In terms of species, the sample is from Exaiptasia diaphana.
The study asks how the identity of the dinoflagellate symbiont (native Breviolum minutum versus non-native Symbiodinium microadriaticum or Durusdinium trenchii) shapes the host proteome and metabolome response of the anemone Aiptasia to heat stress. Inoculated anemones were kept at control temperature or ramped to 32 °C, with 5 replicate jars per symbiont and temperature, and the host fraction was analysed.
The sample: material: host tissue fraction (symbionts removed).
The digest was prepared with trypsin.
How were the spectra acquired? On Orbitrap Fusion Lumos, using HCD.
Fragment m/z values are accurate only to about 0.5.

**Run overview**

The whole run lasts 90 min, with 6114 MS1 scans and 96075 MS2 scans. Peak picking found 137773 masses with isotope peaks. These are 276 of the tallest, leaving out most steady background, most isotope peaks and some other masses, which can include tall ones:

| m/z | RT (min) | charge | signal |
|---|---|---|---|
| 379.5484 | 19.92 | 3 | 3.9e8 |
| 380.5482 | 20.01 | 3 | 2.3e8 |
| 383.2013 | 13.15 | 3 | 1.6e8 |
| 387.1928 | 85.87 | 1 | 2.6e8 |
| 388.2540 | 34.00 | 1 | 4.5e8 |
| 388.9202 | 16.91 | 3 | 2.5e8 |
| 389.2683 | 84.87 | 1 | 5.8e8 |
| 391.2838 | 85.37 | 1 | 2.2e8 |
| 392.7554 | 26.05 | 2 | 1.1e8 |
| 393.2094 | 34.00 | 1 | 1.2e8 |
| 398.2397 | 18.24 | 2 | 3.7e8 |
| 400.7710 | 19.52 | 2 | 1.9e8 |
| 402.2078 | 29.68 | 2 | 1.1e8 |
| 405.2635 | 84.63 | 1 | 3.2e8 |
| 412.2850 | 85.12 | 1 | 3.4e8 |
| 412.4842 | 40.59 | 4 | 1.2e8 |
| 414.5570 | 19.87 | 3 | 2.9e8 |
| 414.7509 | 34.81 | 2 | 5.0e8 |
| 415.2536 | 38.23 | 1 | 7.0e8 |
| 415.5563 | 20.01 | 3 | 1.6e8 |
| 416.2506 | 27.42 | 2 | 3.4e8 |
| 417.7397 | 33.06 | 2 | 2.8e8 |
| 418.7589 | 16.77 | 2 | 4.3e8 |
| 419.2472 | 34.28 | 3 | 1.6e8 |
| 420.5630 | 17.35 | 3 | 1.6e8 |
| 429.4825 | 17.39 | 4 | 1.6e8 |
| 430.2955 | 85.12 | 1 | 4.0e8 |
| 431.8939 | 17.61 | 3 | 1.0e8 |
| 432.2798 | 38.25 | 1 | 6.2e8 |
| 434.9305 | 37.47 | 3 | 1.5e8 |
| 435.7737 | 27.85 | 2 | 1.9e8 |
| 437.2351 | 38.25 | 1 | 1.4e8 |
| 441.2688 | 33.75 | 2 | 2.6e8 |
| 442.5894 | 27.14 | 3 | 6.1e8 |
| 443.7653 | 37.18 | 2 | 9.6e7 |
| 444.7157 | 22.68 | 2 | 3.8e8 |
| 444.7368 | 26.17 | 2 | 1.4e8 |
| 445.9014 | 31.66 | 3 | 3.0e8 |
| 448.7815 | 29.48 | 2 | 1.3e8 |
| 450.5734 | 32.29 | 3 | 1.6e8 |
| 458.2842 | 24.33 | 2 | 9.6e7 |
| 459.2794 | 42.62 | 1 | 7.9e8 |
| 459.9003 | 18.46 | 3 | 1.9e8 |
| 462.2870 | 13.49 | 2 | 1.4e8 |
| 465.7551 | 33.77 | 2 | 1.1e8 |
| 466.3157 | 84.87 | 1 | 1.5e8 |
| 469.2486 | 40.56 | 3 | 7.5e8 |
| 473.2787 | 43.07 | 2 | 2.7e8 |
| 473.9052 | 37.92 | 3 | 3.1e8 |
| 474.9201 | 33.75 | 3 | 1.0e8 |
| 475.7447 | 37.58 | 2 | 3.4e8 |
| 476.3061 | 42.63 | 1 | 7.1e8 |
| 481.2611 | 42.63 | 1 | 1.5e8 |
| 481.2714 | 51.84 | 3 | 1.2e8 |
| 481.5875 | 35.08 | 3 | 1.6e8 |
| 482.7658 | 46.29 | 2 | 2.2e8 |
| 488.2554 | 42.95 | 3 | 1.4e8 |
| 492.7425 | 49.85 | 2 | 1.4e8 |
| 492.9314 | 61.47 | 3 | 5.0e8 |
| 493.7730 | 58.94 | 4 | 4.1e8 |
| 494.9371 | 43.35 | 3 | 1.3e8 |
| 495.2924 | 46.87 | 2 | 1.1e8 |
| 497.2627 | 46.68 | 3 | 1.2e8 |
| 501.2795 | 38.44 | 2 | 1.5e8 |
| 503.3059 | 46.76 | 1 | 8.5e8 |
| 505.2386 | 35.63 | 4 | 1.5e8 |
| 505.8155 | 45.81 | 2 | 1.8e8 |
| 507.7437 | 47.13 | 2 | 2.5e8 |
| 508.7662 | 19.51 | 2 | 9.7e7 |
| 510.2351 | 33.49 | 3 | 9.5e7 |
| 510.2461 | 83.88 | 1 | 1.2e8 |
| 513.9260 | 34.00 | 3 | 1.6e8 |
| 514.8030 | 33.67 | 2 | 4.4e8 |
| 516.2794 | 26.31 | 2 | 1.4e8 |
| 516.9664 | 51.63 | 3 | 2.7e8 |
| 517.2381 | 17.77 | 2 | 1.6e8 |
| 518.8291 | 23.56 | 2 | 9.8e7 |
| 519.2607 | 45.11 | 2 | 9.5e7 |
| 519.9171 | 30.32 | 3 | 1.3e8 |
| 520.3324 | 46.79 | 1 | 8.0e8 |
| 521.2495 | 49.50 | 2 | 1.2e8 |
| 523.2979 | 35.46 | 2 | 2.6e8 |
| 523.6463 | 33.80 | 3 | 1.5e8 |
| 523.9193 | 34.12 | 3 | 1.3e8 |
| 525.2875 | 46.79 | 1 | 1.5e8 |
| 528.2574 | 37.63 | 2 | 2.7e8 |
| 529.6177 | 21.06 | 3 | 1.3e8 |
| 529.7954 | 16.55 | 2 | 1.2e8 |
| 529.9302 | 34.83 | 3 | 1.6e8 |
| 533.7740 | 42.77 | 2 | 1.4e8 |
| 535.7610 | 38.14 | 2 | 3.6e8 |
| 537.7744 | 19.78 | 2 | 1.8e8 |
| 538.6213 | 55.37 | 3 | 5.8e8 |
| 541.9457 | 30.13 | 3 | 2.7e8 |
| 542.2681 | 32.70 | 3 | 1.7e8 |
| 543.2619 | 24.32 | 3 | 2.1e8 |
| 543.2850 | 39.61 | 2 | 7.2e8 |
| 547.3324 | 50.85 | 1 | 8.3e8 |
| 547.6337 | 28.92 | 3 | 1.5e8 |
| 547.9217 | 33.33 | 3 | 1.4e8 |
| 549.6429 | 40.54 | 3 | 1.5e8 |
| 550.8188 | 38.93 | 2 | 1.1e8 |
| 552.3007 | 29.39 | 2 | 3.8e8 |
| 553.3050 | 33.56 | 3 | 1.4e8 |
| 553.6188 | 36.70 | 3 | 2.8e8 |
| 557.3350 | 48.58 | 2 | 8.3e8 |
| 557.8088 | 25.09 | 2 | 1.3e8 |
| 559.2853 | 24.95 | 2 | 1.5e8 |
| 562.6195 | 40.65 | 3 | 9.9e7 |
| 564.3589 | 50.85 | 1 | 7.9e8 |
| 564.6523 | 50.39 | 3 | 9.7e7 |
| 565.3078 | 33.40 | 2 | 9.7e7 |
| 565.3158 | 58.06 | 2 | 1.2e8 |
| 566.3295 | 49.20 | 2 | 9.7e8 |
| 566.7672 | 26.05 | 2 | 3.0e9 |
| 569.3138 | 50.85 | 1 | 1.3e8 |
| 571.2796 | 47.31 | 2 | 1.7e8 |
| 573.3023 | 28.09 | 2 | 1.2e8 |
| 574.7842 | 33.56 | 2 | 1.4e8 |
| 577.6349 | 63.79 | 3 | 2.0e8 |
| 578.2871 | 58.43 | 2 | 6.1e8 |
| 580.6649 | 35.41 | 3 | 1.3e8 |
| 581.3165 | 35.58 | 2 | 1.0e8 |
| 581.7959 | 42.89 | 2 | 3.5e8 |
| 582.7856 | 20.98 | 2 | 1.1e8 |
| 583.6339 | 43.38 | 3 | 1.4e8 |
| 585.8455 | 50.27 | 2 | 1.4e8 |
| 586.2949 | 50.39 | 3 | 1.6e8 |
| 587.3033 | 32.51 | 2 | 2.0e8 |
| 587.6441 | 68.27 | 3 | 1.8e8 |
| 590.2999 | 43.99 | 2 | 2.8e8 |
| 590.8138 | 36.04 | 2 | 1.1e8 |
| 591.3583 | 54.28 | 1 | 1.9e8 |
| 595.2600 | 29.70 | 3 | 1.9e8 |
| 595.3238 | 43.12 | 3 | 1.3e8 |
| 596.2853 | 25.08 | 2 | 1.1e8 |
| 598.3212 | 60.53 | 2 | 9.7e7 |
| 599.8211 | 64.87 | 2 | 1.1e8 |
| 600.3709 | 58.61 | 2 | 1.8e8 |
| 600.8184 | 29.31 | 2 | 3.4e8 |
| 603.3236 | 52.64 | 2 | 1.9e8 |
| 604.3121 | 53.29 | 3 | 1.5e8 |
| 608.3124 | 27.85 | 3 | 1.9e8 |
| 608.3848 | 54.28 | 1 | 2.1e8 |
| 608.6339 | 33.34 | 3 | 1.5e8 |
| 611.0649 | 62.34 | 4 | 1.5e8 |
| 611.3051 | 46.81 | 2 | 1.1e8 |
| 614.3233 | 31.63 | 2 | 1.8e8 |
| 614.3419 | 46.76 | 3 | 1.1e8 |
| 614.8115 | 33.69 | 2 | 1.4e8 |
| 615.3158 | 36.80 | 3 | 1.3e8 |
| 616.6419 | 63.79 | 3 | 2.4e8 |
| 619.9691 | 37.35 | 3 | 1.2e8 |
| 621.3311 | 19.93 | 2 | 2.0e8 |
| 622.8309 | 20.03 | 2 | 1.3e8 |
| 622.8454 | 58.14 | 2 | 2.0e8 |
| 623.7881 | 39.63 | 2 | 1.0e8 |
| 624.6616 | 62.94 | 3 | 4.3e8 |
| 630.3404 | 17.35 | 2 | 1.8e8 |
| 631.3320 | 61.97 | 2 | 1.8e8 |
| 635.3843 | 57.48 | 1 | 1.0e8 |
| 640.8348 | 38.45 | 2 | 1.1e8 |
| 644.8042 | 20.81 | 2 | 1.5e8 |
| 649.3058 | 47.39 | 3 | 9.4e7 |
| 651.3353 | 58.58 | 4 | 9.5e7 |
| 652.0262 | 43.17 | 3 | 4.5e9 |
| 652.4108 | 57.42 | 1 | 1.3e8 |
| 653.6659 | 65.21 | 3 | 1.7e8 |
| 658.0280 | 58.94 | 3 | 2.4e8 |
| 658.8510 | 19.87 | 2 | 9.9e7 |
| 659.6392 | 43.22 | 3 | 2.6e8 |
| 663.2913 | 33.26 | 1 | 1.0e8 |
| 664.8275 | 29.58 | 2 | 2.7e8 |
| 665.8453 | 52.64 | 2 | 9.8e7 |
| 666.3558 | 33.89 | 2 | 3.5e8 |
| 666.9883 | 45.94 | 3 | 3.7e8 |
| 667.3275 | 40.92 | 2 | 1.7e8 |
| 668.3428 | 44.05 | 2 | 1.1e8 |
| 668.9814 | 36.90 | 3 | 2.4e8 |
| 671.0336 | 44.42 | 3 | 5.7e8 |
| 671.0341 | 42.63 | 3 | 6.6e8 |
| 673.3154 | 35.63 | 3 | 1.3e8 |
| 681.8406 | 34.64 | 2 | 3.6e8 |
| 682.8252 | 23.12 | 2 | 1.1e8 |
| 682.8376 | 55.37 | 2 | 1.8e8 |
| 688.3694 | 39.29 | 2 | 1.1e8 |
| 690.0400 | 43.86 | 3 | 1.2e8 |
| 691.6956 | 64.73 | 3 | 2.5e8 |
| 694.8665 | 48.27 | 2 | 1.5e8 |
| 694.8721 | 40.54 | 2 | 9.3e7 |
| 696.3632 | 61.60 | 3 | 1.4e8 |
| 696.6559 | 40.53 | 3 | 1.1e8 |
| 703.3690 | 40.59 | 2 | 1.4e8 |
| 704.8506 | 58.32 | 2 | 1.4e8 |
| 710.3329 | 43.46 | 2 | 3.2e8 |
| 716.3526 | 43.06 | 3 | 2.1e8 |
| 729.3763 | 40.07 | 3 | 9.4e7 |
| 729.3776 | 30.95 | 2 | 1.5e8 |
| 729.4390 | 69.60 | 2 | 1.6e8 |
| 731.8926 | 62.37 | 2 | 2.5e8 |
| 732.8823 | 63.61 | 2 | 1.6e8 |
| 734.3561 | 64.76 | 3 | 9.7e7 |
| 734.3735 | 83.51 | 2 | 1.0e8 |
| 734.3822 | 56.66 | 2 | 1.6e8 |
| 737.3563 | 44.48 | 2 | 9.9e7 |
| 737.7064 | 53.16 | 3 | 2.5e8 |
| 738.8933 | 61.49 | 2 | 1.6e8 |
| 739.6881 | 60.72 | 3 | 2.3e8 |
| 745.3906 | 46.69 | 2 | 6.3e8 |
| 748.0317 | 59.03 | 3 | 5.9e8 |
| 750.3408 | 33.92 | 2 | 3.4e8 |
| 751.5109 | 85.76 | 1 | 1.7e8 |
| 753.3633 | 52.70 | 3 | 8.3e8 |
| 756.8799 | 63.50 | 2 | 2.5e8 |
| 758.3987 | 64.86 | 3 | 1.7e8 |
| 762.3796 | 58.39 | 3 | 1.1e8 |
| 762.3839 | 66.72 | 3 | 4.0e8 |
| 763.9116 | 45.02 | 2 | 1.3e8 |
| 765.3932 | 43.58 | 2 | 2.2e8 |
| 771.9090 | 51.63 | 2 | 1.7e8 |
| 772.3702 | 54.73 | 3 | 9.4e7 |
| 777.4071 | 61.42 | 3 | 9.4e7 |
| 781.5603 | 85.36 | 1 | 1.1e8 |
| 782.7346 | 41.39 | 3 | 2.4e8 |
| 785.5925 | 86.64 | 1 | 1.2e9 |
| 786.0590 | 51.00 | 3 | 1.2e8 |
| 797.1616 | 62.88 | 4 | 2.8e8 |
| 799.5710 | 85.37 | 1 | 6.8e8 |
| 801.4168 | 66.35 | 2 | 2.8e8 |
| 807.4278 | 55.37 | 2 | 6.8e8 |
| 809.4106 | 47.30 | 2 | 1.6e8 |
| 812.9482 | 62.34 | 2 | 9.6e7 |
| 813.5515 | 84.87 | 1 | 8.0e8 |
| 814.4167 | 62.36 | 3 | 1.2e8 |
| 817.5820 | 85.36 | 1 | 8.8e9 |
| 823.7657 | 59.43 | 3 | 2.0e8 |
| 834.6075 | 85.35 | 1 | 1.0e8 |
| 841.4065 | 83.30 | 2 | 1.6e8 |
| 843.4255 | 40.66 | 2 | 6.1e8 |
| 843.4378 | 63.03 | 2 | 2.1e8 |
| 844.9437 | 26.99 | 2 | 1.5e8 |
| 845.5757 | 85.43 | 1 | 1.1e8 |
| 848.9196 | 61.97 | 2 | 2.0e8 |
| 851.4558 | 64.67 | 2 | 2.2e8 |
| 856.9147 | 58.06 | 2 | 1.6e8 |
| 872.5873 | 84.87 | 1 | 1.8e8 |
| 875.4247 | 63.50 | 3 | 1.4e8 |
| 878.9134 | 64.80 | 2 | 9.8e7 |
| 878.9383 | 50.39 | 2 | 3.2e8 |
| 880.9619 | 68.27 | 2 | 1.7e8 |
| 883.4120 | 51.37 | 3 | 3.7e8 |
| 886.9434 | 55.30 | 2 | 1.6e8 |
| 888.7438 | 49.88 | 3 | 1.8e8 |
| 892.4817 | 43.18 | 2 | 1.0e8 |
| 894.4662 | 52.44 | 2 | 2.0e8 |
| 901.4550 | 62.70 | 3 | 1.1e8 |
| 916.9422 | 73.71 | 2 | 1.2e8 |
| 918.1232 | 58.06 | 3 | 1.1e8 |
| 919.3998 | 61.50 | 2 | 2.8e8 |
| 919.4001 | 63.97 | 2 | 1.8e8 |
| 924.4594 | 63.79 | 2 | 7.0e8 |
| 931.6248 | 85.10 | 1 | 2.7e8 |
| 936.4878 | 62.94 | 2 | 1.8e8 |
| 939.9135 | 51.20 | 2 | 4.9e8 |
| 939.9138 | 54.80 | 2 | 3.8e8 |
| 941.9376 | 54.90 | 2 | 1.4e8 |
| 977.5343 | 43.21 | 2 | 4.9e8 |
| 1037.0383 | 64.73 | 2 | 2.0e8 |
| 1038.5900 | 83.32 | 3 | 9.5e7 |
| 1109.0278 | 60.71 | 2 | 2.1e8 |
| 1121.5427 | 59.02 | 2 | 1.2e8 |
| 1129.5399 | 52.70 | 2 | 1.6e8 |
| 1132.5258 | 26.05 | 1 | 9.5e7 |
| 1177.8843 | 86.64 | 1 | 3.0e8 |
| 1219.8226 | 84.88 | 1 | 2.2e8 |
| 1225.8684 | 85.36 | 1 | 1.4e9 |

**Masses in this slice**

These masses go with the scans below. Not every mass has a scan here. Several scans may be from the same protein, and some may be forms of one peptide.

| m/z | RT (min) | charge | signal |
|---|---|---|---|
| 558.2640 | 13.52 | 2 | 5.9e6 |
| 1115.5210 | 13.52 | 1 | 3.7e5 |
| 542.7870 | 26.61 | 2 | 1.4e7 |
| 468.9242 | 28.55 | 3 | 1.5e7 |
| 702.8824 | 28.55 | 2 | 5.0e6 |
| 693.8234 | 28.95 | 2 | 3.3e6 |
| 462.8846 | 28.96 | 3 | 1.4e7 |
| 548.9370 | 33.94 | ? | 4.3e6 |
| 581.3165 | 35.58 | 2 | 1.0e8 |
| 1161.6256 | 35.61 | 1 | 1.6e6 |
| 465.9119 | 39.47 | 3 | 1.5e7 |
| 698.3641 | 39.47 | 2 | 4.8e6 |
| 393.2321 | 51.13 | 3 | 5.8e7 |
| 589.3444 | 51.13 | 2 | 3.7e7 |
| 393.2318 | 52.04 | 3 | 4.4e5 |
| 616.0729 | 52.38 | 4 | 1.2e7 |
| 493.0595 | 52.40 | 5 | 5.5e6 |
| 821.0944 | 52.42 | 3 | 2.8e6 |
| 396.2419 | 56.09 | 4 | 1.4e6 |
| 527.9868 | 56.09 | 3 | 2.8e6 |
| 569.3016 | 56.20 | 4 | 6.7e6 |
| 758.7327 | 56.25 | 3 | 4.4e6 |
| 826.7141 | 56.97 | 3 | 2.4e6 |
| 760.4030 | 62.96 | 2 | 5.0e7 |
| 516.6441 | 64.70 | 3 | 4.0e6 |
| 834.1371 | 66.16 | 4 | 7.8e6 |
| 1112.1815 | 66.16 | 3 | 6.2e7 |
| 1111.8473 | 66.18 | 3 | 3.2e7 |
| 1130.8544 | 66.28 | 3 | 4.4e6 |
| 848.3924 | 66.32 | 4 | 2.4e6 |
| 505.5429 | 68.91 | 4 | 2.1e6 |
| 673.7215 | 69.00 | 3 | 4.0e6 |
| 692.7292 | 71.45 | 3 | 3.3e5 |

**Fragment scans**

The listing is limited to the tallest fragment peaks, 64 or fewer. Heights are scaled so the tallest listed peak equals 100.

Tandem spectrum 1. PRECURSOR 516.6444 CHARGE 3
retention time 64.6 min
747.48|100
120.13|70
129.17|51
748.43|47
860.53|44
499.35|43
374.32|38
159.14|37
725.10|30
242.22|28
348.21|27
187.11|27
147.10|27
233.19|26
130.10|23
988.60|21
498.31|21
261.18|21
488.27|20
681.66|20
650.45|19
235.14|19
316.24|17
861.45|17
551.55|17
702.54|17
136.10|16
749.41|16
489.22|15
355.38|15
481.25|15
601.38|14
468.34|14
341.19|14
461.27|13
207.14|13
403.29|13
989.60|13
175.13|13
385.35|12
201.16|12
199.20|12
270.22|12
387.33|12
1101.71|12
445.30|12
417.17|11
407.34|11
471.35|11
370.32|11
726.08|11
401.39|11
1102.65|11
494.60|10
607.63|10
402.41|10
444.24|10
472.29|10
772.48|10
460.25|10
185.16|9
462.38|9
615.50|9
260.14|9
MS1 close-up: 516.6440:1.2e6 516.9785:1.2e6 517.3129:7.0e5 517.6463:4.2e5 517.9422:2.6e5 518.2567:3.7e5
Annotation:
120.13,imm. F
129.17,y1-18
147.10,y1
159.14,a2
187.11,b2
242.22,y2-18
260.14,y2
316.24,b3-18
374.32,y7^2
401.39,b7^2
407.34,y3
551.55,y10^2
650.45,y6
681.66,y12^2
725.10,y13^2
747.48,y7
748.43,y7 iso1
860.53,y8
861.45,y8 iso1
988.60,y9
989.60,y9 iso1
1101.71,y10
Proposed sequence: VSFLLKLPGADFIK
Posterior probability: 99%
Not ruled out: -

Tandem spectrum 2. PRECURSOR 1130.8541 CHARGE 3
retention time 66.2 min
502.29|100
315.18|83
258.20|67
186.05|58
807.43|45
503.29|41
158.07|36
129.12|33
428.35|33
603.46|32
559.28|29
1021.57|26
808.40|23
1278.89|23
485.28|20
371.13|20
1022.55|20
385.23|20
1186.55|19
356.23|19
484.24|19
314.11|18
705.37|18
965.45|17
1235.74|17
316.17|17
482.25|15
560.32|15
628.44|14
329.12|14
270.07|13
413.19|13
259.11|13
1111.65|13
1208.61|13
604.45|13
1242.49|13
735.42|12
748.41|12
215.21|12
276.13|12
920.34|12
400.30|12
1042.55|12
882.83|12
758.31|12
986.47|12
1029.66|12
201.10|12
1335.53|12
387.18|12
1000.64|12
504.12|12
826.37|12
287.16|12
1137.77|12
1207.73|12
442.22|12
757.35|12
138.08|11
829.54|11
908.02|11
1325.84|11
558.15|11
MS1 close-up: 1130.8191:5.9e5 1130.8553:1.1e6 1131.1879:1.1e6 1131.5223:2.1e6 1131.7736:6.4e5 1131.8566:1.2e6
Annotation:
129.12,y1-18
158.07,a2
186.05,b2
258.20,y2-18
276.13,y2
287.16,a3
315.18,b3
387.18,y3-18
400.30,a4
428.35,b4
484.24,y4-18
485.28,y4-17
502.29,y4
503.29,y4 iso1
603.46,y5
604.45,y5 iso1
628.44,b6
807.43,y7
808.40,y7 iso1
826.37,b15-18^2
1021.57,y9
1022.55,y9 iso1
1207.73,y11
Proposed sequence: [Carbamidomethyl]-GAEIAEGIDDVEEFHNTEVAADTLGFTPEEK
Posterior probability: 35%
Not ruled out: -

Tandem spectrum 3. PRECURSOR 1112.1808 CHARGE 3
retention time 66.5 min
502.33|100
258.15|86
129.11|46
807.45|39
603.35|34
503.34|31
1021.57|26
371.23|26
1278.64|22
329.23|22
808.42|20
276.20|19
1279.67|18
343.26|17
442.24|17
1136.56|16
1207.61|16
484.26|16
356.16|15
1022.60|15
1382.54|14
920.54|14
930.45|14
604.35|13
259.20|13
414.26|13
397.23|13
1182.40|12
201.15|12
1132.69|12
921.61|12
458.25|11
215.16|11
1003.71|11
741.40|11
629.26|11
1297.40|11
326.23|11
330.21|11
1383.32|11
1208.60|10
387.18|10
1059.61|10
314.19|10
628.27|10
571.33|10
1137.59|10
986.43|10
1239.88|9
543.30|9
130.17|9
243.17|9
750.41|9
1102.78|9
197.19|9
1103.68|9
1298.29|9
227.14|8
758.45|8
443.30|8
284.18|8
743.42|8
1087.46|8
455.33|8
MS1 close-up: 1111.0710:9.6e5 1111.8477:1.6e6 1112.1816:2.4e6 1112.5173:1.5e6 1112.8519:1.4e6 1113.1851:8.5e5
Annotation:
129.11,b2
258.15,b3
276.20,y2
343.26,a4
371.23,b4
414.26,a5
442.24,b5
484.26,y4-18
502.33,y4
503.34,y4 iso1
543.30,a6
571.33,b6
603.35,y5
604.35,y5 iso1
628.27,b7
741.40,b8
750.41,y6
807.45,y7
808.42,y7 iso1
920.54,y8
1003.71,y18^2
1021.57,y9
1022.60,y9 iso1
1132.69,y20^2
1136.56,y10
1137.59,y10 iso1
1182.40,y21^2
1207.61,y11
1208.60,y11 iso1
1239.88,y22^2
1278.64,y12
1279.67,y12 iso1
1297.40,y23^2
Proposed sequence: GAEIAEGIDDVEEFHNTEVAADTLGFTPEEK picked at isotope +1
Posterior probability: 85%
Not ruled out: GAEIAEGIDDVEEFHN[Deamidated]TEVAADTLGFTPEEK, probability 10%
The 1 Da shift has two readings: isotope or deamidation.

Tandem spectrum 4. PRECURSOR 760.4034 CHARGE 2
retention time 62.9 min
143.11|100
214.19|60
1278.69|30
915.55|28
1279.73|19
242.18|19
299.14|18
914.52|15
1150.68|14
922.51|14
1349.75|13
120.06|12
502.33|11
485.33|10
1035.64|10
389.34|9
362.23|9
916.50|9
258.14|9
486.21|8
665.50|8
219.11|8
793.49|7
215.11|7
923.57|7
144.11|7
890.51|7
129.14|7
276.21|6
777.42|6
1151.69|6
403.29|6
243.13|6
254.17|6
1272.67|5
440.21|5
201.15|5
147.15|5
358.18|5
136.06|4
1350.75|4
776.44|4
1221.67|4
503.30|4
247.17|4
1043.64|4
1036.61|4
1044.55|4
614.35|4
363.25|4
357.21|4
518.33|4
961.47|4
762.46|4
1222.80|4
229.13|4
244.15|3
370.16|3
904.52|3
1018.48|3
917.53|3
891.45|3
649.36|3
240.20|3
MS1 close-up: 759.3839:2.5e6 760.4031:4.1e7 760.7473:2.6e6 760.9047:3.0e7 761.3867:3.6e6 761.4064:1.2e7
Annotation:
129.14,y1-18
136.06,imm. Y
143.11,a1
147.15,y1
214.19,a2
242.18,b2
258.14,y2-18
276.21,y2
299.14,b3
370.16,b4
389.34,y3
485.33,b5 or y4-17
502.33,y4
503.30,y4 iso1
518.33,y8^2
665.50,y5
776.44,y6-17
793.49,y6
904.52,y7-18
922.51,y7
923.57,y7 iso1
1018.48,b9
1035.64,y8
1036.61,y8 iso1
1150.68,y9
1151.69,y9 iso1
1221.67,y10
1222.80,y10 iso1
1278.69,y11
1279.73,y11 iso1
1349.75,y12
1350.75,y12 iso1
Proposed sequence: [Carbamidomethyl]-LAGADIEQYLLEK
Posterior probability: 85%
Not ruled out: -

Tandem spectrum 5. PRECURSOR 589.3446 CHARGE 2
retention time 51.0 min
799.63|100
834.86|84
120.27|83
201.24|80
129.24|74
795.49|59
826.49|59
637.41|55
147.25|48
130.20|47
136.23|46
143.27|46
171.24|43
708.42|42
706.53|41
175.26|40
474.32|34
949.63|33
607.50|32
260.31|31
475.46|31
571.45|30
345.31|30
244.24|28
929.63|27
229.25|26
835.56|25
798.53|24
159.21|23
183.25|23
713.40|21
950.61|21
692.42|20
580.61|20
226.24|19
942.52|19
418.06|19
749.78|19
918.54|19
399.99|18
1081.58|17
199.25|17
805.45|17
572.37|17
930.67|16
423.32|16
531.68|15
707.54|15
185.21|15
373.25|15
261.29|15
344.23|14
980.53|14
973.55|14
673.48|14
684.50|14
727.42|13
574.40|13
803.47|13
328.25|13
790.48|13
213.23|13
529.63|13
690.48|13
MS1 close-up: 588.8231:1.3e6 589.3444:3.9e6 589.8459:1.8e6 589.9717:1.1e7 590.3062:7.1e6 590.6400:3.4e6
Annotation:
120.27,imm. F
129.24,y1-18
147.25,y1
201.24,a2
229.25,b2
260.31,y2
344.23,b3
373.25,y3
418.06,y7^2
571.45,b5
580.61,prec-18^2
607.50,y5
706.53,y6
707.54,y6 iso1
805.45,b7
918.54,b8
949.63,y8
950.61,y8 iso1
Proposed sequence: DLDKVSFLLK
Posterior probability: 99%
Not ruled out: -

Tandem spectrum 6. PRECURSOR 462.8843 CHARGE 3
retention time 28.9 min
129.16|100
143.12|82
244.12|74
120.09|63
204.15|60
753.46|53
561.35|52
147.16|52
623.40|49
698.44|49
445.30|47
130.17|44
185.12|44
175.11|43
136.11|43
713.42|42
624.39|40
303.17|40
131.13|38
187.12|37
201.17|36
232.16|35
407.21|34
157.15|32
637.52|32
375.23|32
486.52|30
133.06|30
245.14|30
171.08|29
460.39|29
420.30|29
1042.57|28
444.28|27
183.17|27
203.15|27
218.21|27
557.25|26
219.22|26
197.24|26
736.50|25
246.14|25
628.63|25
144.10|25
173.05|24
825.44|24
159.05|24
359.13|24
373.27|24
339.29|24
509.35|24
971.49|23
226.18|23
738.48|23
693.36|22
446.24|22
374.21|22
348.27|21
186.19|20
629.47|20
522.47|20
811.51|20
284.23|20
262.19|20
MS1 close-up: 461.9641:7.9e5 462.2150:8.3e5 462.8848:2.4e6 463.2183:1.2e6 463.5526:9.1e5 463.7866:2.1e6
Annotation:
129.16,y1-18
147.16,y1
159.05,imm. W
204.15,y2
348.27,y9^3
375.23,y4
486.52,y8^2
557.25,y10^2
561.35,y5
637.52,y11^2
698.44,y6
811.51,y7
971.49,y8
1042.57,y9
Proposed sequence: IC[Carbamidomethyl]AAC[Carbamidomethyl]LHWGNGK
Posterior probability: 99%
Not ruled out: -

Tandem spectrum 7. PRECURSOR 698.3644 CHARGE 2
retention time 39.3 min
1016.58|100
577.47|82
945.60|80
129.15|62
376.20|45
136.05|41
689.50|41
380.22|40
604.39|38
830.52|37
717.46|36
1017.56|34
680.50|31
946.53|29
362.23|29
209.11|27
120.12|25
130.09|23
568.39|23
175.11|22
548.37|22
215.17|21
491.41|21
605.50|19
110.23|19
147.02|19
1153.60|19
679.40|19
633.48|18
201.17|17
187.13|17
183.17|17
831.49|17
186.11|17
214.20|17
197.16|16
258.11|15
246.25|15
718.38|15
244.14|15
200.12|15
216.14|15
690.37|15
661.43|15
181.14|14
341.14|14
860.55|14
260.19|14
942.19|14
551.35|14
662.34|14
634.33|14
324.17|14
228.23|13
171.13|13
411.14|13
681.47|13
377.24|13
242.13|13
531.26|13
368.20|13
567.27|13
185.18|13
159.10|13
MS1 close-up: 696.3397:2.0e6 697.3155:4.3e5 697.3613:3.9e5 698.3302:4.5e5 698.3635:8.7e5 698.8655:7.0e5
Annotation:
110.23,imm. H
175.11,y1
215.17,a2
362.23,b3-18
376.20,y3
377.24,y3 iso1
380.22,b3
491.41,y4
548.37,b5-18
577.47,y10^2
604.39,y5
605.50,y5 iso1
661.43,b6-18
679.40,b6
689.50,prec-18^2
717.46,y6
718.38,y6 iso1
830.52,y7
831.49,y7 iso1
945.60,y8
946.53,y8 iso1
1016.58,y9
1017.56,y9 iso1
1153.60,y10
Proposed sequence: ELHADLLLDSNR
Posterior probability: 99%
Not ruled out: -

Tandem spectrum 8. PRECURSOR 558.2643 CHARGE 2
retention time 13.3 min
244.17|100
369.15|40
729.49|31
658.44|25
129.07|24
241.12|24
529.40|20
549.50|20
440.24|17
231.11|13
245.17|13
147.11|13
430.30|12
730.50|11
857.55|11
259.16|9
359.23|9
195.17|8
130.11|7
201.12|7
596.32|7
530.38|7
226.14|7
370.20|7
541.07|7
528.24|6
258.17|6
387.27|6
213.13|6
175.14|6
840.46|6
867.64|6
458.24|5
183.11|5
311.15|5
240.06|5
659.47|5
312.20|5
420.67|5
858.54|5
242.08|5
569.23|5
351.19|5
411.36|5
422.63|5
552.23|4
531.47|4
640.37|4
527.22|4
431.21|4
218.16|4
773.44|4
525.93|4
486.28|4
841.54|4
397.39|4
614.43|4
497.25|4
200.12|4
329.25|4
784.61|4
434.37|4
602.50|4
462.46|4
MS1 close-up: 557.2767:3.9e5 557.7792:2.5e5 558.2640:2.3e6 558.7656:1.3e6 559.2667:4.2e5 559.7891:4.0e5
Annotation:
129.07,y1-18
147.11,y1
231.11,a2
241.12,b2-18
244.17,y2
259.16,b2
359.23,y3 or a3
369.15,b3-18
387.27,b3
430.30,y4
431.21,y4 iso1
440.24,b4-18
458.24,b4
529.40,y5
530.38,y5 iso1
549.50,prec-18^2
569.23,b5-18
640.37,y6-18
658.44,y6
659.47,y6 iso1
729.49,y7
730.50,y7 iso1
840.46,y8-17
857.55,y8
858.54,y8 iso1
Proposed sequence: EEQAEVADPK
Posterior probability: 99%
Not ruled out: -

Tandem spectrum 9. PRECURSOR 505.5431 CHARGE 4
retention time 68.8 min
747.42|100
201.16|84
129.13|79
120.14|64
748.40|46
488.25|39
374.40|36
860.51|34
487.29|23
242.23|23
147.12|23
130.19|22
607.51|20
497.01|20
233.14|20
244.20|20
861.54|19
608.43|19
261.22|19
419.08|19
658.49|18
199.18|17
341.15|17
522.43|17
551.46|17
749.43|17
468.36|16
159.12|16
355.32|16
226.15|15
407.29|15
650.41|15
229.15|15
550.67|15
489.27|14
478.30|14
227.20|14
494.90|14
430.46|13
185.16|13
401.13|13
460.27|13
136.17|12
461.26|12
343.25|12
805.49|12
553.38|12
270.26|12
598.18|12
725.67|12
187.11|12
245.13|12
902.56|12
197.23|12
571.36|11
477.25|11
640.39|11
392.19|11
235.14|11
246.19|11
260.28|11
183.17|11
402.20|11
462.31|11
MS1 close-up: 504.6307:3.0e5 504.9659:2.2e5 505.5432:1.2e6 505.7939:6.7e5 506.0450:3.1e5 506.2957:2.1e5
Compared with scan 1, this peptide measures about 471.23 Da heavier. Recurring here: scan 1's y1, y2, y3, y6, y7, y7^2, y8 and y10^2.
Annotation:
120.14,imm. F
129.13,y1-18
147.12,y1
201.16,a2
229.15,b2
242.23,y2-18
260.28,y2
374.40,y7^2
407.29,y3
494.90,y9^2
522.43,y4
551.46,y10^2
571.36,b5
640.39,b6-18
650.41,y6
747.42,y7
748.40,y7 iso1
805.49,b7
860.51,y8
861.54,y8 iso1
Proposed sequence: DLDKVSFLLKLPGADFIK
Posterior probability: 99%
Not ruled out: -

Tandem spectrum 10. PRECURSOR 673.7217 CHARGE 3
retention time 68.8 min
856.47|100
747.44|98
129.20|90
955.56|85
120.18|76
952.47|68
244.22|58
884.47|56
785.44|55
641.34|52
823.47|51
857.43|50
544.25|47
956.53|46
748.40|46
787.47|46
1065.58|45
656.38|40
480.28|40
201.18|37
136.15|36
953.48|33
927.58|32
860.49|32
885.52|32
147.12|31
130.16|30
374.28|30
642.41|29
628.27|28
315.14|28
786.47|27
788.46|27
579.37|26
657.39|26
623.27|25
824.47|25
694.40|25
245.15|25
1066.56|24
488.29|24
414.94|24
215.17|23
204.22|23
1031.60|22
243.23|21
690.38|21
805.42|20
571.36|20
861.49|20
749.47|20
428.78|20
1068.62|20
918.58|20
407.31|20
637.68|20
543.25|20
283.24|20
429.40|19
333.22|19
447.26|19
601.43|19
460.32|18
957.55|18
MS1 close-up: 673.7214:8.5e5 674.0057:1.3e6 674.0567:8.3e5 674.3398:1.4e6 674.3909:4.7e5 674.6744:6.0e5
Same neutral mass as scan 9, at another charge and at about the same time. The peaks in common include that scan's b5, b7, y1, y3, y7, y7^2 and y8.
Annotation:
120.18,imm. F
129.20,y1-18
147.12,y1
201.18,a2
204.22,y3^2
243.23,y2-17
374.28,y7^2
407.31,y3
571.36,b5
747.44,y7
748.40,y7 iso1
805.42,b7
860.49,y8
861.49,y8 iso1
918.58,b8
952.47,y17^2
1031.60,b9
Proposed sequence: DLDKVSFLLKLPGADFIK
Posterior probability: 99%
Not ruled out: -

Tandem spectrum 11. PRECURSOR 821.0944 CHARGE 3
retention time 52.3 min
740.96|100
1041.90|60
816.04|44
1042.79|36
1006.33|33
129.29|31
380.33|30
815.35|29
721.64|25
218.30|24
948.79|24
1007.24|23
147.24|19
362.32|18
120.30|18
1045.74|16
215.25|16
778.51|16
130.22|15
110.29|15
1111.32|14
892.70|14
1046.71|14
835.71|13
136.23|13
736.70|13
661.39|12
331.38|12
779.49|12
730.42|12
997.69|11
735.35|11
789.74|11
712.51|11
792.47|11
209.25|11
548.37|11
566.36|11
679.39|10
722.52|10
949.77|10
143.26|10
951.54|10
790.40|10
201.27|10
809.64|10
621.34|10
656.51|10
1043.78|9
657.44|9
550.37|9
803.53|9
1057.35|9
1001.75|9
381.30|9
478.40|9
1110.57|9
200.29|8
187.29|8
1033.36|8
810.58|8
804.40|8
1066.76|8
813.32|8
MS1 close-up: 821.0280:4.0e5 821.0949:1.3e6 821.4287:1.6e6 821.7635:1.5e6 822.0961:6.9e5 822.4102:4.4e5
Against scan 7, this peptide measures about 1065.55 Da heavier. Recurring here: that scan's b3 and b6. Shifted by that mass, divided by the ion's charge: scan 7's y10^2 to 1110.57 (y19^2 here).
Annotation:
110.29,imm. H
120.30,imm. F
129.29,y1-18
136.23,imm. Y
147.24,y1
200.29,y2-18
201.27,y2-17
215.25,a2
218.30,y2
331.38,y3
362.32,b3-18
380.33,b3
381.30,b3 iso1
478.40,y4
548.37,b5-18
566.36,b5
661.39,b6-18
679.39,b6
712.51,y6
721.64,y12^2
792.47,b7
815.35,prec-18^3
835.71,y14^2
1006.33,y17^2
1041.90,y18^2
1057.35,b18-18^2
1110.57,y19^2
Proposed sequence: ELHADLLLDSNRKDEYAFLAK
Posterior probability: 99%
Not ruled out: -

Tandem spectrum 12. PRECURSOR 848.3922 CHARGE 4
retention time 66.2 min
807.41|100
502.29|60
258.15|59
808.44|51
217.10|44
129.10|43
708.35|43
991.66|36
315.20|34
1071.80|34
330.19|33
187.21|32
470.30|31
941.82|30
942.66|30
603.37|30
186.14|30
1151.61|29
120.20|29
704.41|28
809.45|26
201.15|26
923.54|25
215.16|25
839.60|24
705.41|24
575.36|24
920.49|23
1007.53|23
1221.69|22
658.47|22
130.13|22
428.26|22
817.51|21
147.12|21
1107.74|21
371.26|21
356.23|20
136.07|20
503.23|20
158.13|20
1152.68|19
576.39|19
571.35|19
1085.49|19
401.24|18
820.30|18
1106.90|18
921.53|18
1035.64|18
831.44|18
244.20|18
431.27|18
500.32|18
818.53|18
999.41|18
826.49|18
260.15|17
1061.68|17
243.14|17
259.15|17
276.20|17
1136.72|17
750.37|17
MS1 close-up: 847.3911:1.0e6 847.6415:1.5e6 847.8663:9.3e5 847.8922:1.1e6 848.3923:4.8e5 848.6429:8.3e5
Annotation:
120.20,imm. F
129.10,y1-18
147.12,y1
158.13,a2
186.14,b2
258.15,y2-18
276.20,y2
315.20,b3
428.26,b4
502.29,y4
503.23,y4 iso1
603.37,y5
750.37,y6
807.41,y7
808.44,y7 iso1
826.49,b15-18^2
920.49,y8
1007.53,b18^2
1136.72,y10
Proposed sequence: [Carbamidomethyl]-GAEIAEGIDDVEEFHNTEVAADTLGFTPEEK
Posterior probability: 50%
Not ruled out: GAEIAEGIDDVEEFH[Carbamidomethyl]NTEVAADTLGFTPEEK, probability 10%
The site of the modification is ambiguous.

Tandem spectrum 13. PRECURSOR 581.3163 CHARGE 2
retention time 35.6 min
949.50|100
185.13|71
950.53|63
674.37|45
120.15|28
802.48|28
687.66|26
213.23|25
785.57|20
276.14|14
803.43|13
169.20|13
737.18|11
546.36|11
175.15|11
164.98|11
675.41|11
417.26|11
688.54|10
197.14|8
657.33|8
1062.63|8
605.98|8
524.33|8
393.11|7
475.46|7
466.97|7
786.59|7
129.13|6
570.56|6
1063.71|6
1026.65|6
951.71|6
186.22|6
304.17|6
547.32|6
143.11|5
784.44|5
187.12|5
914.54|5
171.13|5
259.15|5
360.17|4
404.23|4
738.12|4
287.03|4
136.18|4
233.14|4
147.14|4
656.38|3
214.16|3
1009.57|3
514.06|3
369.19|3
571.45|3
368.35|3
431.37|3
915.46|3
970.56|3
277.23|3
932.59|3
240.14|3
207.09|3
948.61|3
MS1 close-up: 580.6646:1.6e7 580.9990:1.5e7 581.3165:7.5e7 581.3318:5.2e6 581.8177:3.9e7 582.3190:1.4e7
Annotation:
120.15,imm. F
175.15,y1
185.13,a2
213.23,b2
304.17,y2
360.17,b3
417.26,y3
546.36,y4
656.38,y5-18
657.33,y5-17
674.37,y5
675.41,y5 iso1
784.44,y6-18
802.48,y6
803.43,y6 iso1
949.50,y7
950.53,y7 iso1
970.56,b8-17
1062.63,y8
1063.71,y8 iso1
Proposed sequence: VIFQQEIER
Posterior probability: 99%
Not ruled out: -

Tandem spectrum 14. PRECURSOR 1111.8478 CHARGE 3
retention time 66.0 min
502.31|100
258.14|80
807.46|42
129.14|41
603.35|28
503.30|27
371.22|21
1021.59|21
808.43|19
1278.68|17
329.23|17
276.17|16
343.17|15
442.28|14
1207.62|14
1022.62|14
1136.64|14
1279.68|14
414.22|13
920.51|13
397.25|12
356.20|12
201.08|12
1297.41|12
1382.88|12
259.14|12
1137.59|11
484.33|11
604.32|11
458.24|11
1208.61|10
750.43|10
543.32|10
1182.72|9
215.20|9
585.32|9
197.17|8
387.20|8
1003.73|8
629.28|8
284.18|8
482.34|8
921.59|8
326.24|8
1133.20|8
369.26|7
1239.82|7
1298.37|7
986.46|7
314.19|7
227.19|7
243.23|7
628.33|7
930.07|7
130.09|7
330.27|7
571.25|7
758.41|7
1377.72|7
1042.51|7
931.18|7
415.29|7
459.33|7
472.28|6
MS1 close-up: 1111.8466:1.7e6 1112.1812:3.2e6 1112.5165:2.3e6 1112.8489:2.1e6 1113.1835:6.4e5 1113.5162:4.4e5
Annotation:
129.14,b2
258.14,b3
276.17,y2
371.22,b4
387.20,y3-18
442.28,b5
484.33,y4-18
502.31,y4
503.30,y4 iso1
543.32,a6
571.25,b6
585.32,y5-18
603.35,y5
604.32,y5 iso1
628.33,b7
750.43,y6
807.46,y7
808.43,y7 iso1
920.51,y8
921.59,y8 iso1
930.07,y17^2
1003.73,y18^2
1021.59,y9
1022.62,y9 iso1
1042.51,a11
1136.64,y10
1137.59,y10 iso1
1207.62,y11
1208.61,y11 iso1
1239.82,y22^2
1278.68,y12
1279.68,y12 iso1
1297.41,y23^2
1377.72,y13
Proposed sequence: GAEIAEGIDDVEEFHNTEVAADTLGFTPEEK
Posterior probability: 99%
Not ruled out: -

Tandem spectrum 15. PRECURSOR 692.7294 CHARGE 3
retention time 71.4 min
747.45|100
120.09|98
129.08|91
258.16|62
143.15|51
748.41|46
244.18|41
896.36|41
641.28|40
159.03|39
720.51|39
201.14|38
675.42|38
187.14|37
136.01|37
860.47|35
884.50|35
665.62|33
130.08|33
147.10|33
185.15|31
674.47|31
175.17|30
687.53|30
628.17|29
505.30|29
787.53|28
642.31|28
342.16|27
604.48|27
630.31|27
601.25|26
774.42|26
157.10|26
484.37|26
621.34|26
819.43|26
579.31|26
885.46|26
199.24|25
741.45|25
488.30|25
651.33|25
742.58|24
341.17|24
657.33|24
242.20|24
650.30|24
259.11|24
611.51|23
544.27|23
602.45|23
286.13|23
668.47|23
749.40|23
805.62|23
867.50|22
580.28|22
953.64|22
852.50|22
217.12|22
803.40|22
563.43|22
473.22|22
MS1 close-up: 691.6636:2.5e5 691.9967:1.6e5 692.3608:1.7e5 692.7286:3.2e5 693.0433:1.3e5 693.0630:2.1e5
Relative to scan 9, the neutral mass is about 57.02 Da heavier. Recurring here: that scan's y1, y6, y7 and y8. Moved by the same mass: that scan's b2 to 286.13, b5 to 628.17.
Annotation:
120.09,imm. F
129.08,y1-18
147.10,y1
242.20,y2-18
258.16,a2
286.13,b2
488.30,b8^2
505.30,y4-17
628.17,b5
650.30,y6
665.62,b11^2
747.45,y7
748.41,y7 iso1
774.42,y14^2
860.47,y8
896.36,y16^2
Proposed sequence: [Carbamidomethyl]-DLDKVSFLLKLPGADFIK
Posterior probability: 60%
Not ruled out: D[Carbamidomethyl]LDKVSFLLKLPGADFIK, probability 10%
The site of the modification is ambiguous.

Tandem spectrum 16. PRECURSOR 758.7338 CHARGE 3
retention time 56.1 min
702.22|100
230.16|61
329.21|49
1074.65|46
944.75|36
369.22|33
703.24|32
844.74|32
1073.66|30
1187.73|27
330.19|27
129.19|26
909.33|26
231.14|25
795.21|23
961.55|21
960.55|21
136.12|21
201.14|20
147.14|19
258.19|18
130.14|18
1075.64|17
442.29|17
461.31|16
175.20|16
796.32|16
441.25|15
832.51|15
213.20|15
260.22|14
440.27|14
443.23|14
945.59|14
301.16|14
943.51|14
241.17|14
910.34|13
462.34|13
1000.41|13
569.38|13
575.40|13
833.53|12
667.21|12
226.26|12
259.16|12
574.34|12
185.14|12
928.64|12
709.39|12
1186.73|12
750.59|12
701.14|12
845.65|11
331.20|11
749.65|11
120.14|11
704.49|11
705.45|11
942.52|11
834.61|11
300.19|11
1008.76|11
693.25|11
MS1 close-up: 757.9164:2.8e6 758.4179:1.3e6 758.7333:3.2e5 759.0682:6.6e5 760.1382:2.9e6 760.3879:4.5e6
Annotation:
120.14,imm. F
129.19,y1-18
147.14,y1
241.17,b2-18
260.22,y2
369.22,b3-18
440.27,b4-18
441.25,b4-17
702.22,y12^2
795.21,y14^2
844.74,y15^2
909.33,y16^2
942.52,b17-18^2
944.75,y17^2
1008.76,y18^2
Proposed sequence: EEQAEVADPKDLDKVSFLLK
Posterior probability: 90%
Not ruled out: -

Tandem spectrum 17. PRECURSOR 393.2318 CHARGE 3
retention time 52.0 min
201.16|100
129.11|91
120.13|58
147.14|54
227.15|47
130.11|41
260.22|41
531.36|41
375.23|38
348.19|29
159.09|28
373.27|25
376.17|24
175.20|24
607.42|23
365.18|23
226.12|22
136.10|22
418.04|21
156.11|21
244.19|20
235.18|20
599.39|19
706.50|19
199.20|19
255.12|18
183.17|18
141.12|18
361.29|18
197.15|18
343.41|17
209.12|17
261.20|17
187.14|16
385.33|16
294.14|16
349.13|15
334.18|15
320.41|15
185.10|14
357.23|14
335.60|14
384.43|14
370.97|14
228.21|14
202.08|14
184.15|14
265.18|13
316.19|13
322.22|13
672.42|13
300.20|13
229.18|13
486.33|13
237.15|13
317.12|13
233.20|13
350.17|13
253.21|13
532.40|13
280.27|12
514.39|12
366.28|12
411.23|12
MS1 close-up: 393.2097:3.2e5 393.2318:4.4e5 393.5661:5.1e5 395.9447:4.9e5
Same neutral mass as scan 5, in a different charge state. Shared peaks include that scan's y1, y2, y3, y5, y6 and y7^2.
Annotation:
120.13,imm. F
129.11,y1-18
147.14,y1
201.16,a2
260.22,y2
316.19,a3
373.27,y3
418.04,y7^2
607.42,y5
706.50,y6
Proposed sequence: DLDKVSFLLK
Posterior probability: 98%
Not ruled out: -

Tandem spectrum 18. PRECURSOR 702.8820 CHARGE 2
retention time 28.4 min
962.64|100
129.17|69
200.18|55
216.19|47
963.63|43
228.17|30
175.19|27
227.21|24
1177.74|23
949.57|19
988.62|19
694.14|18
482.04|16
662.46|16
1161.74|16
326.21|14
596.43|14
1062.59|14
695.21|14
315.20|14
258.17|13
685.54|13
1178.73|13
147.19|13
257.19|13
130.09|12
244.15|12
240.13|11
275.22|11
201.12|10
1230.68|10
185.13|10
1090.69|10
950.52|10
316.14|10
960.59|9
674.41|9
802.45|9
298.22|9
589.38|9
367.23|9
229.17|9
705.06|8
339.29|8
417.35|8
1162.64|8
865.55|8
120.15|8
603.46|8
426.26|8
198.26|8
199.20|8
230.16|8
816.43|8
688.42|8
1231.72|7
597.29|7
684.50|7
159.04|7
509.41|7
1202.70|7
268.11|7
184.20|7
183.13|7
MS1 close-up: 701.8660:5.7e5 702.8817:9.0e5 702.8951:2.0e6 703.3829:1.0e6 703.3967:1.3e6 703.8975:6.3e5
Compared with scan 13, the neutral mass is about 243.13 Da heavier. The peaks in common include that scan's y1, y3, y5, y6, y7 and y8. Moved by the same mass: scan 13's b3 to 603.46 (b5 here).
Annotation:
120.15,imm. F
175.19,y1
216.19,a2
227.21,b2-17
244.15,b2
315.20,a3
326.21,b3-17
417.35,y3
603.46,b5
674.41,y5
694.14,prec-18^2
802.45,y6
949.57,y7
950.52,y7 iso1
960.59,a8
988.62,b8
1062.59,y8
1161.74,y9
1162.64,y9 iso1
1202.70,a10
1230.68,b10
1231.72,b10 iso1
Proposed sequence: SRVIFQQEIER
Posterior probability: 99%
Not ruled out: -

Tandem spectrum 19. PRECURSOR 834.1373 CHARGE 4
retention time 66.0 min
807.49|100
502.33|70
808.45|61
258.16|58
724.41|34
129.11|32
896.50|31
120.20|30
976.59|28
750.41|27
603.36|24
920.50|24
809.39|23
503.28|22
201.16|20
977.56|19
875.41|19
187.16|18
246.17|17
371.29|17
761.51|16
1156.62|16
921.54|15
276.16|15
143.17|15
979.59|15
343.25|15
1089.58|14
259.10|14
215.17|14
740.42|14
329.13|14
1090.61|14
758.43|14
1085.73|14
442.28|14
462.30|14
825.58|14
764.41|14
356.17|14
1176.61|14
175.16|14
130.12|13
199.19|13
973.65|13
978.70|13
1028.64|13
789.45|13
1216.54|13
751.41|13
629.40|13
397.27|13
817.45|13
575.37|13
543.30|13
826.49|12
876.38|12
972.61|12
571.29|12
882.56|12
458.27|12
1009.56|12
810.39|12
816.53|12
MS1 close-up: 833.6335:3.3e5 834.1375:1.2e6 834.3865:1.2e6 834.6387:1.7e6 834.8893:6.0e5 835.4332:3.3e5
The same neutral mass as scan 14, in a different charge state and at about the same time. The peaks in common include that scan's b5, b6, y2, y4, y5, y6, y7 and y8.
Annotation:
120.20,imm. F
129.11,b2
258.16,b3
276.16,y2
343.25,a4
371.29,b4
442.28,b5
502.33,y4
503.28,y4 iso1
543.30,a6
571.29,b6
603.36,y5
750.41,y6
751.41,y6 iso1
789.45,y7-18
807.49,y7
808.45,y7 iso1
920.50,y8
921.54,y8 iso1
1028.64,b19^2
Proposed sequence: GAEIAEGIDDVEEFHNTEVAADTLGFTPEEK
Posterior probability: 99%
Not ruled out: -

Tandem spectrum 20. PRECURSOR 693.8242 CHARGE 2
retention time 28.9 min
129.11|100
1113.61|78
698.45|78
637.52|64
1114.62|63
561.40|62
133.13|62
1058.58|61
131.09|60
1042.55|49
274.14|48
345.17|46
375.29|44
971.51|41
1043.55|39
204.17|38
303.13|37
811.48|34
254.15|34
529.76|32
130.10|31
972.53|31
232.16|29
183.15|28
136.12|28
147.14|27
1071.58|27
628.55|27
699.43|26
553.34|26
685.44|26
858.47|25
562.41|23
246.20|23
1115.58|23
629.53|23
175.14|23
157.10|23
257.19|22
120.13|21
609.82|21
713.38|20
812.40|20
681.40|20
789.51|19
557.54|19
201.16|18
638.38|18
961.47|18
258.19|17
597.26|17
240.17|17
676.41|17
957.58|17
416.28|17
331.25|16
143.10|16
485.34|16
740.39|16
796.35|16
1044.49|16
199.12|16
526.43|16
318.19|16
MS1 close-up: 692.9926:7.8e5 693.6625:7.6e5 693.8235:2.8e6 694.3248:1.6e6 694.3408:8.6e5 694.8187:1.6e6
The same neutral mass as scan 6, in a different charge state and at about the same time. Recurring here: that scan's y4, y5, y6, y7, y8, y9, y10^2 and y11^2.
Annotation:
129.11,y1-18
147.14,y1
204.17,y2
246.20,a2
274.14,b2
318.19,y3
345.17,b3
375.29,y4
416.28,b4
557.54,y10^2
561.40,y5
562.41,y5 iso1
637.52,y11^2
681.40,y6-17
698.45,y6
699.43,y6 iso1
811.48,y7
812.40,y7 iso1
971.51,y8
972.53,y8 iso1
1042.55,y9
1043.55,y9 iso1
1113.61,y10
1114.62,y10 iso1
Proposed sequence: IC[Carbamidomethyl]AAC[Carbamidomethyl]LHWGNGK
Posterior probability: 99%
Not ruled out: -

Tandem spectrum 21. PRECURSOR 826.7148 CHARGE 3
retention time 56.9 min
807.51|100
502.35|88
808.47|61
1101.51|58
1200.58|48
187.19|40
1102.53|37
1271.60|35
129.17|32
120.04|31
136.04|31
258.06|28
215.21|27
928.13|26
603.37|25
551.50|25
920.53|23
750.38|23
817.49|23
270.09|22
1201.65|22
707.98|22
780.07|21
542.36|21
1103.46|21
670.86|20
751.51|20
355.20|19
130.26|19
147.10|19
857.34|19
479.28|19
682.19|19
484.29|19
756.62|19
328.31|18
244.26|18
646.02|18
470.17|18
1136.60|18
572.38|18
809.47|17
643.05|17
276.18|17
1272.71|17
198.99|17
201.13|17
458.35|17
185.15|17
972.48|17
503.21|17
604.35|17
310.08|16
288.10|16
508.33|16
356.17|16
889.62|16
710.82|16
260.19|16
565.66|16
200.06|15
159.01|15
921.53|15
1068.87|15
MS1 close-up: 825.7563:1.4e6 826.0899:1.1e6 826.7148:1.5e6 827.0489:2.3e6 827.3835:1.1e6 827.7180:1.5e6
Relative to scan 19, the neutral mass is about 855.40 Da lighter. Recurring here: that scan's y2, y4, y5, y6, y7 and y8.
Annotation:
120.04,imm. F
129.17,y1-18
147.10,y1
187.19,a2
215.21,b2
276.18,y2
484.29,y4-18
502.35,y4
503.21,y4 iso1
551.50,b9^2
603.37,y5
750.38,y6
780.07,b14^2
807.51,y7
808.47,y7 iso1
920.53,y8
921.53,y8 iso1
972.48,b8
1101.51,b9
1102.53,b9 iso1
1136.60,y10
1200.58,b10
1201.65,b10 iso1
1271.60,b11
1272.71,b11 iso1
Proposed sequence: DVEEFHNTEVAADTLGFTPEEK
Posterior probability: 99%
Not ruled out: -

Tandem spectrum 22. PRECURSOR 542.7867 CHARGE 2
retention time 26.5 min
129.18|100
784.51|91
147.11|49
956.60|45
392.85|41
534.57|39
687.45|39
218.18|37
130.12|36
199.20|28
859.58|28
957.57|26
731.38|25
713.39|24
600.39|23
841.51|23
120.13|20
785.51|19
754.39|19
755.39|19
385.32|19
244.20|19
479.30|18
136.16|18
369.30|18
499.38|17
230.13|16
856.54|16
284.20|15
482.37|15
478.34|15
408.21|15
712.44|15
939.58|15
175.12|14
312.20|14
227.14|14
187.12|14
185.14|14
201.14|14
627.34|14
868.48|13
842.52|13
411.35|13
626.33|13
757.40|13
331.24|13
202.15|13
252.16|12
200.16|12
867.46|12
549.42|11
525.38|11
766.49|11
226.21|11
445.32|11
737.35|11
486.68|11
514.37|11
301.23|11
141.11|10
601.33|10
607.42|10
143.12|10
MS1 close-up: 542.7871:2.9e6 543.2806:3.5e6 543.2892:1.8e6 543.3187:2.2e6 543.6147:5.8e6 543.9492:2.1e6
Relative to scan 11, this peptide measures about 1376.70 Da lighter. The peaks in common include that scan's y1, y2, y3, y4 and y6.
Annotation:
120.13,imm. F
129.18,y1-18
136.16,imm. Y
147.11,y1
201.14,y2-17
218.18,y2
226.21,b2-18
227.14,b2-17
244.20,b2
331.24,y3
478.34,y4
549.42,y5
607.42,b5
712.44,y6
737.35,b6-17
754.39,b6
841.51,y7
842.52,y7 iso1
867.46,b7
956.60,y8
957.57,y8 iso1
Proposed sequence: KDEYAFLAK
Posterior probability: 99%
Not ruled out: -

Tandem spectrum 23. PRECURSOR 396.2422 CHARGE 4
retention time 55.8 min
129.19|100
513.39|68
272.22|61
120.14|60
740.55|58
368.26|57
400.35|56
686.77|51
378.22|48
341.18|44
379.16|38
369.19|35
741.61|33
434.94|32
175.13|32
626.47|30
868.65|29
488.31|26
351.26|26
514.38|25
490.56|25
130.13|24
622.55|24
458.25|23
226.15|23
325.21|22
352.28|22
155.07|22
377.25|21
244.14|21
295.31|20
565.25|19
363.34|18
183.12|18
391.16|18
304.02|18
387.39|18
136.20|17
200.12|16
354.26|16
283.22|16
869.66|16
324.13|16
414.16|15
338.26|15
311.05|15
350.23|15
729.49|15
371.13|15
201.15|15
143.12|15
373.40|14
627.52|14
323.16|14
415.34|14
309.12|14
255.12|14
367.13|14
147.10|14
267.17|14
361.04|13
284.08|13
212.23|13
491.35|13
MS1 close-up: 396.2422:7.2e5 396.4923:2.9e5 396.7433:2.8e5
Annotation:
120.14,imm. F
175.13,y1
272.22,y2
400.35,y3
434.94,y7^2
513.39,y4
514.38,y4 iso1
565.25,y9^2
622.55,y10^2
626.47,y5
627.52,y5 iso1
686.77,y12^2
740.55,y6
741.61,y6 iso1
868.65,y7
869.66,y7 iso1
Proposed sequence: LPGADFIKNIIKPR
Posterior probability: 99%
Not ruled out: -

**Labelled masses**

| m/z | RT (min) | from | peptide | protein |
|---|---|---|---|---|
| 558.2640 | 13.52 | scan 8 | EEQAEVADPK | Myosin heavy chain (A0A913XA98) |
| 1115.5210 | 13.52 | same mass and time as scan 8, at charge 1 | EEQAEVADPK | Myosin heavy chain (A0A913XA98) |
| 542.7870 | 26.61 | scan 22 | KDEYAFLAK | Myosin heavy chain (A0A913XA98) |
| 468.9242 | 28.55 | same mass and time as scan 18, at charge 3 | SRVIFQQEIER | Myosin heavy chain (A0A913XA98) |
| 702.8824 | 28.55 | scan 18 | SRVIFQQEIER | Myosin heavy chain (A0A913XA98) |
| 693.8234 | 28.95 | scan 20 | IC[Carbamidomethyl]AAC[Carbamidomethyl]LHWGNGK | Myosin heavy chain (A0A913XA98) |
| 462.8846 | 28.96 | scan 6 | IC[Carbamidomethyl]AAC[Carbamidomethyl]LHWGNGK | Myosin heavy chain (A0A913XA98) |
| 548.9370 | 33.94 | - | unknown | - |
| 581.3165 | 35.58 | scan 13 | VIFQQEIER | Myosin heavy chain (A0A913XA98) |
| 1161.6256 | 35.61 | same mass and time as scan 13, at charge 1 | VIFQQEIER | Myosin heavy chain (A0A913XA98) |
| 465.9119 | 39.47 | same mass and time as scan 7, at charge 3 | ELHADLLLDSNR | Myosin heavy chain (A0A913XA98) |
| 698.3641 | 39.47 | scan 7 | ELHADLLLDSNR | Myosin heavy chain (A0A913XA98) |
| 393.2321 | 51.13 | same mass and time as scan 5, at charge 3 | DLDKVSFLLK | Myosin heavy chain (A0A913XA98) |
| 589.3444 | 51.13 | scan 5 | DLDKVSFLLK | Myosin heavy chain (A0A913XA98) |
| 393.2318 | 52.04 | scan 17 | DLDKVSFLLK | Myosin heavy chain (A0A913XA98) |
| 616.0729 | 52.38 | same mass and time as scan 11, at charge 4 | ELHADLLLDSNRKDEYAFLAK | Myosin heavy chain (A0A913XA98) |
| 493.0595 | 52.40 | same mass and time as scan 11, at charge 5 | ELHADLLLDSNRKDEYAFLAK | Myosin heavy chain (A0A913XA98) |
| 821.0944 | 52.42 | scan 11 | ELHADLLLDSNRKDEYAFLAK | Myosin heavy chain (A0A913XA98) |
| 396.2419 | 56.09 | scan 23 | LPGADFIKNIIKPR | Myosin heavy chain (A0A913XA98) |
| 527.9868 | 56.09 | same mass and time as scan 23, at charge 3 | LPGADFIKNIIKPR | Myosin heavy chain (A0A913XA98) |
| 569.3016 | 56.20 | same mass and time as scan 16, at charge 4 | EEQAEVADPKDLDKVSFLLK | Myosin heavy chain (A0A913XA98) |
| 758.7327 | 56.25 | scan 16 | EEQAEVADPKDLDKVSFLLK | Myosin heavy chain (A0A913XA98) |
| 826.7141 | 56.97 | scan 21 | DVEEFHNTEVAADTLGFTPEEK | Myosin heavy chain (A0A913XA98) |
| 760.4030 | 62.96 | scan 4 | [Carbamidomethyl]-LAGADIEQYLLEK | Myosin heavy chain (A0A913XA98) |
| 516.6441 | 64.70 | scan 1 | VSFLLKLPGADFIK | Myosin heavy chain (A0A913XA98) |
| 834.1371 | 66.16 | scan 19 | GAEIAEGIDDVEEFHNTEVAADTLGFTPEEK | Myosin heavy chain (A0A913XA98) |
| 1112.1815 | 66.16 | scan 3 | GAEIAEGIDDVEEFHNTEVAADTLGFTPEEK picked at isotope +1 | Myosin heavy chain (A0A913XA98) |
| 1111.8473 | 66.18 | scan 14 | GAEIAEGIDDVEEFHNTEVAADTLGFTPEEK | Myosin heavy chain (A0A913XA98) |
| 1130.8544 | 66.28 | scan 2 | [Carbamidomethyl]-GAEIAEGIDDVEEFHNTEVAADTLGFTPEEK (only a guess) | Myosin heavy chain (A0A913XA98), if the peptide is right |
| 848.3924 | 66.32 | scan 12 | [Carbamidomethyl]-GAEIAEGIDDVEEFHNTEVAADTLGFTPEEK (only a guess) | Myosin heavy chain (A0A913XA98), if the peptide is right |
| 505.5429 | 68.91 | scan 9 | DLDKVSFLLKLPGADFIK | Myosin heavy chain (A0A913XA98) |
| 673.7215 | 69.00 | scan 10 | DLDKVSFLLKLPGADFIK | Myosin heavy chain (A0A913XA98) |
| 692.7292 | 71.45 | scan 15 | [Carbamidomethyl]-DLDKVSFLLKLPGADFIK (uncertain) | Myosin heavy chain (A0A913XA98), if the peptide is right |

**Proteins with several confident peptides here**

- Scans 1, 3, 4, 5, 6, 7, 8, 9, 10, 11, 13, 14, 16, 17, 18, 19, 20, 21, 22 and 23: 15 peptides of Myosin heavy chain (A0A913XA98). These scans cover residues 250-273, 288-339, 345-356 and 363-396 of its 1944 residues. Scans 2, 12 and 15 may belong here too.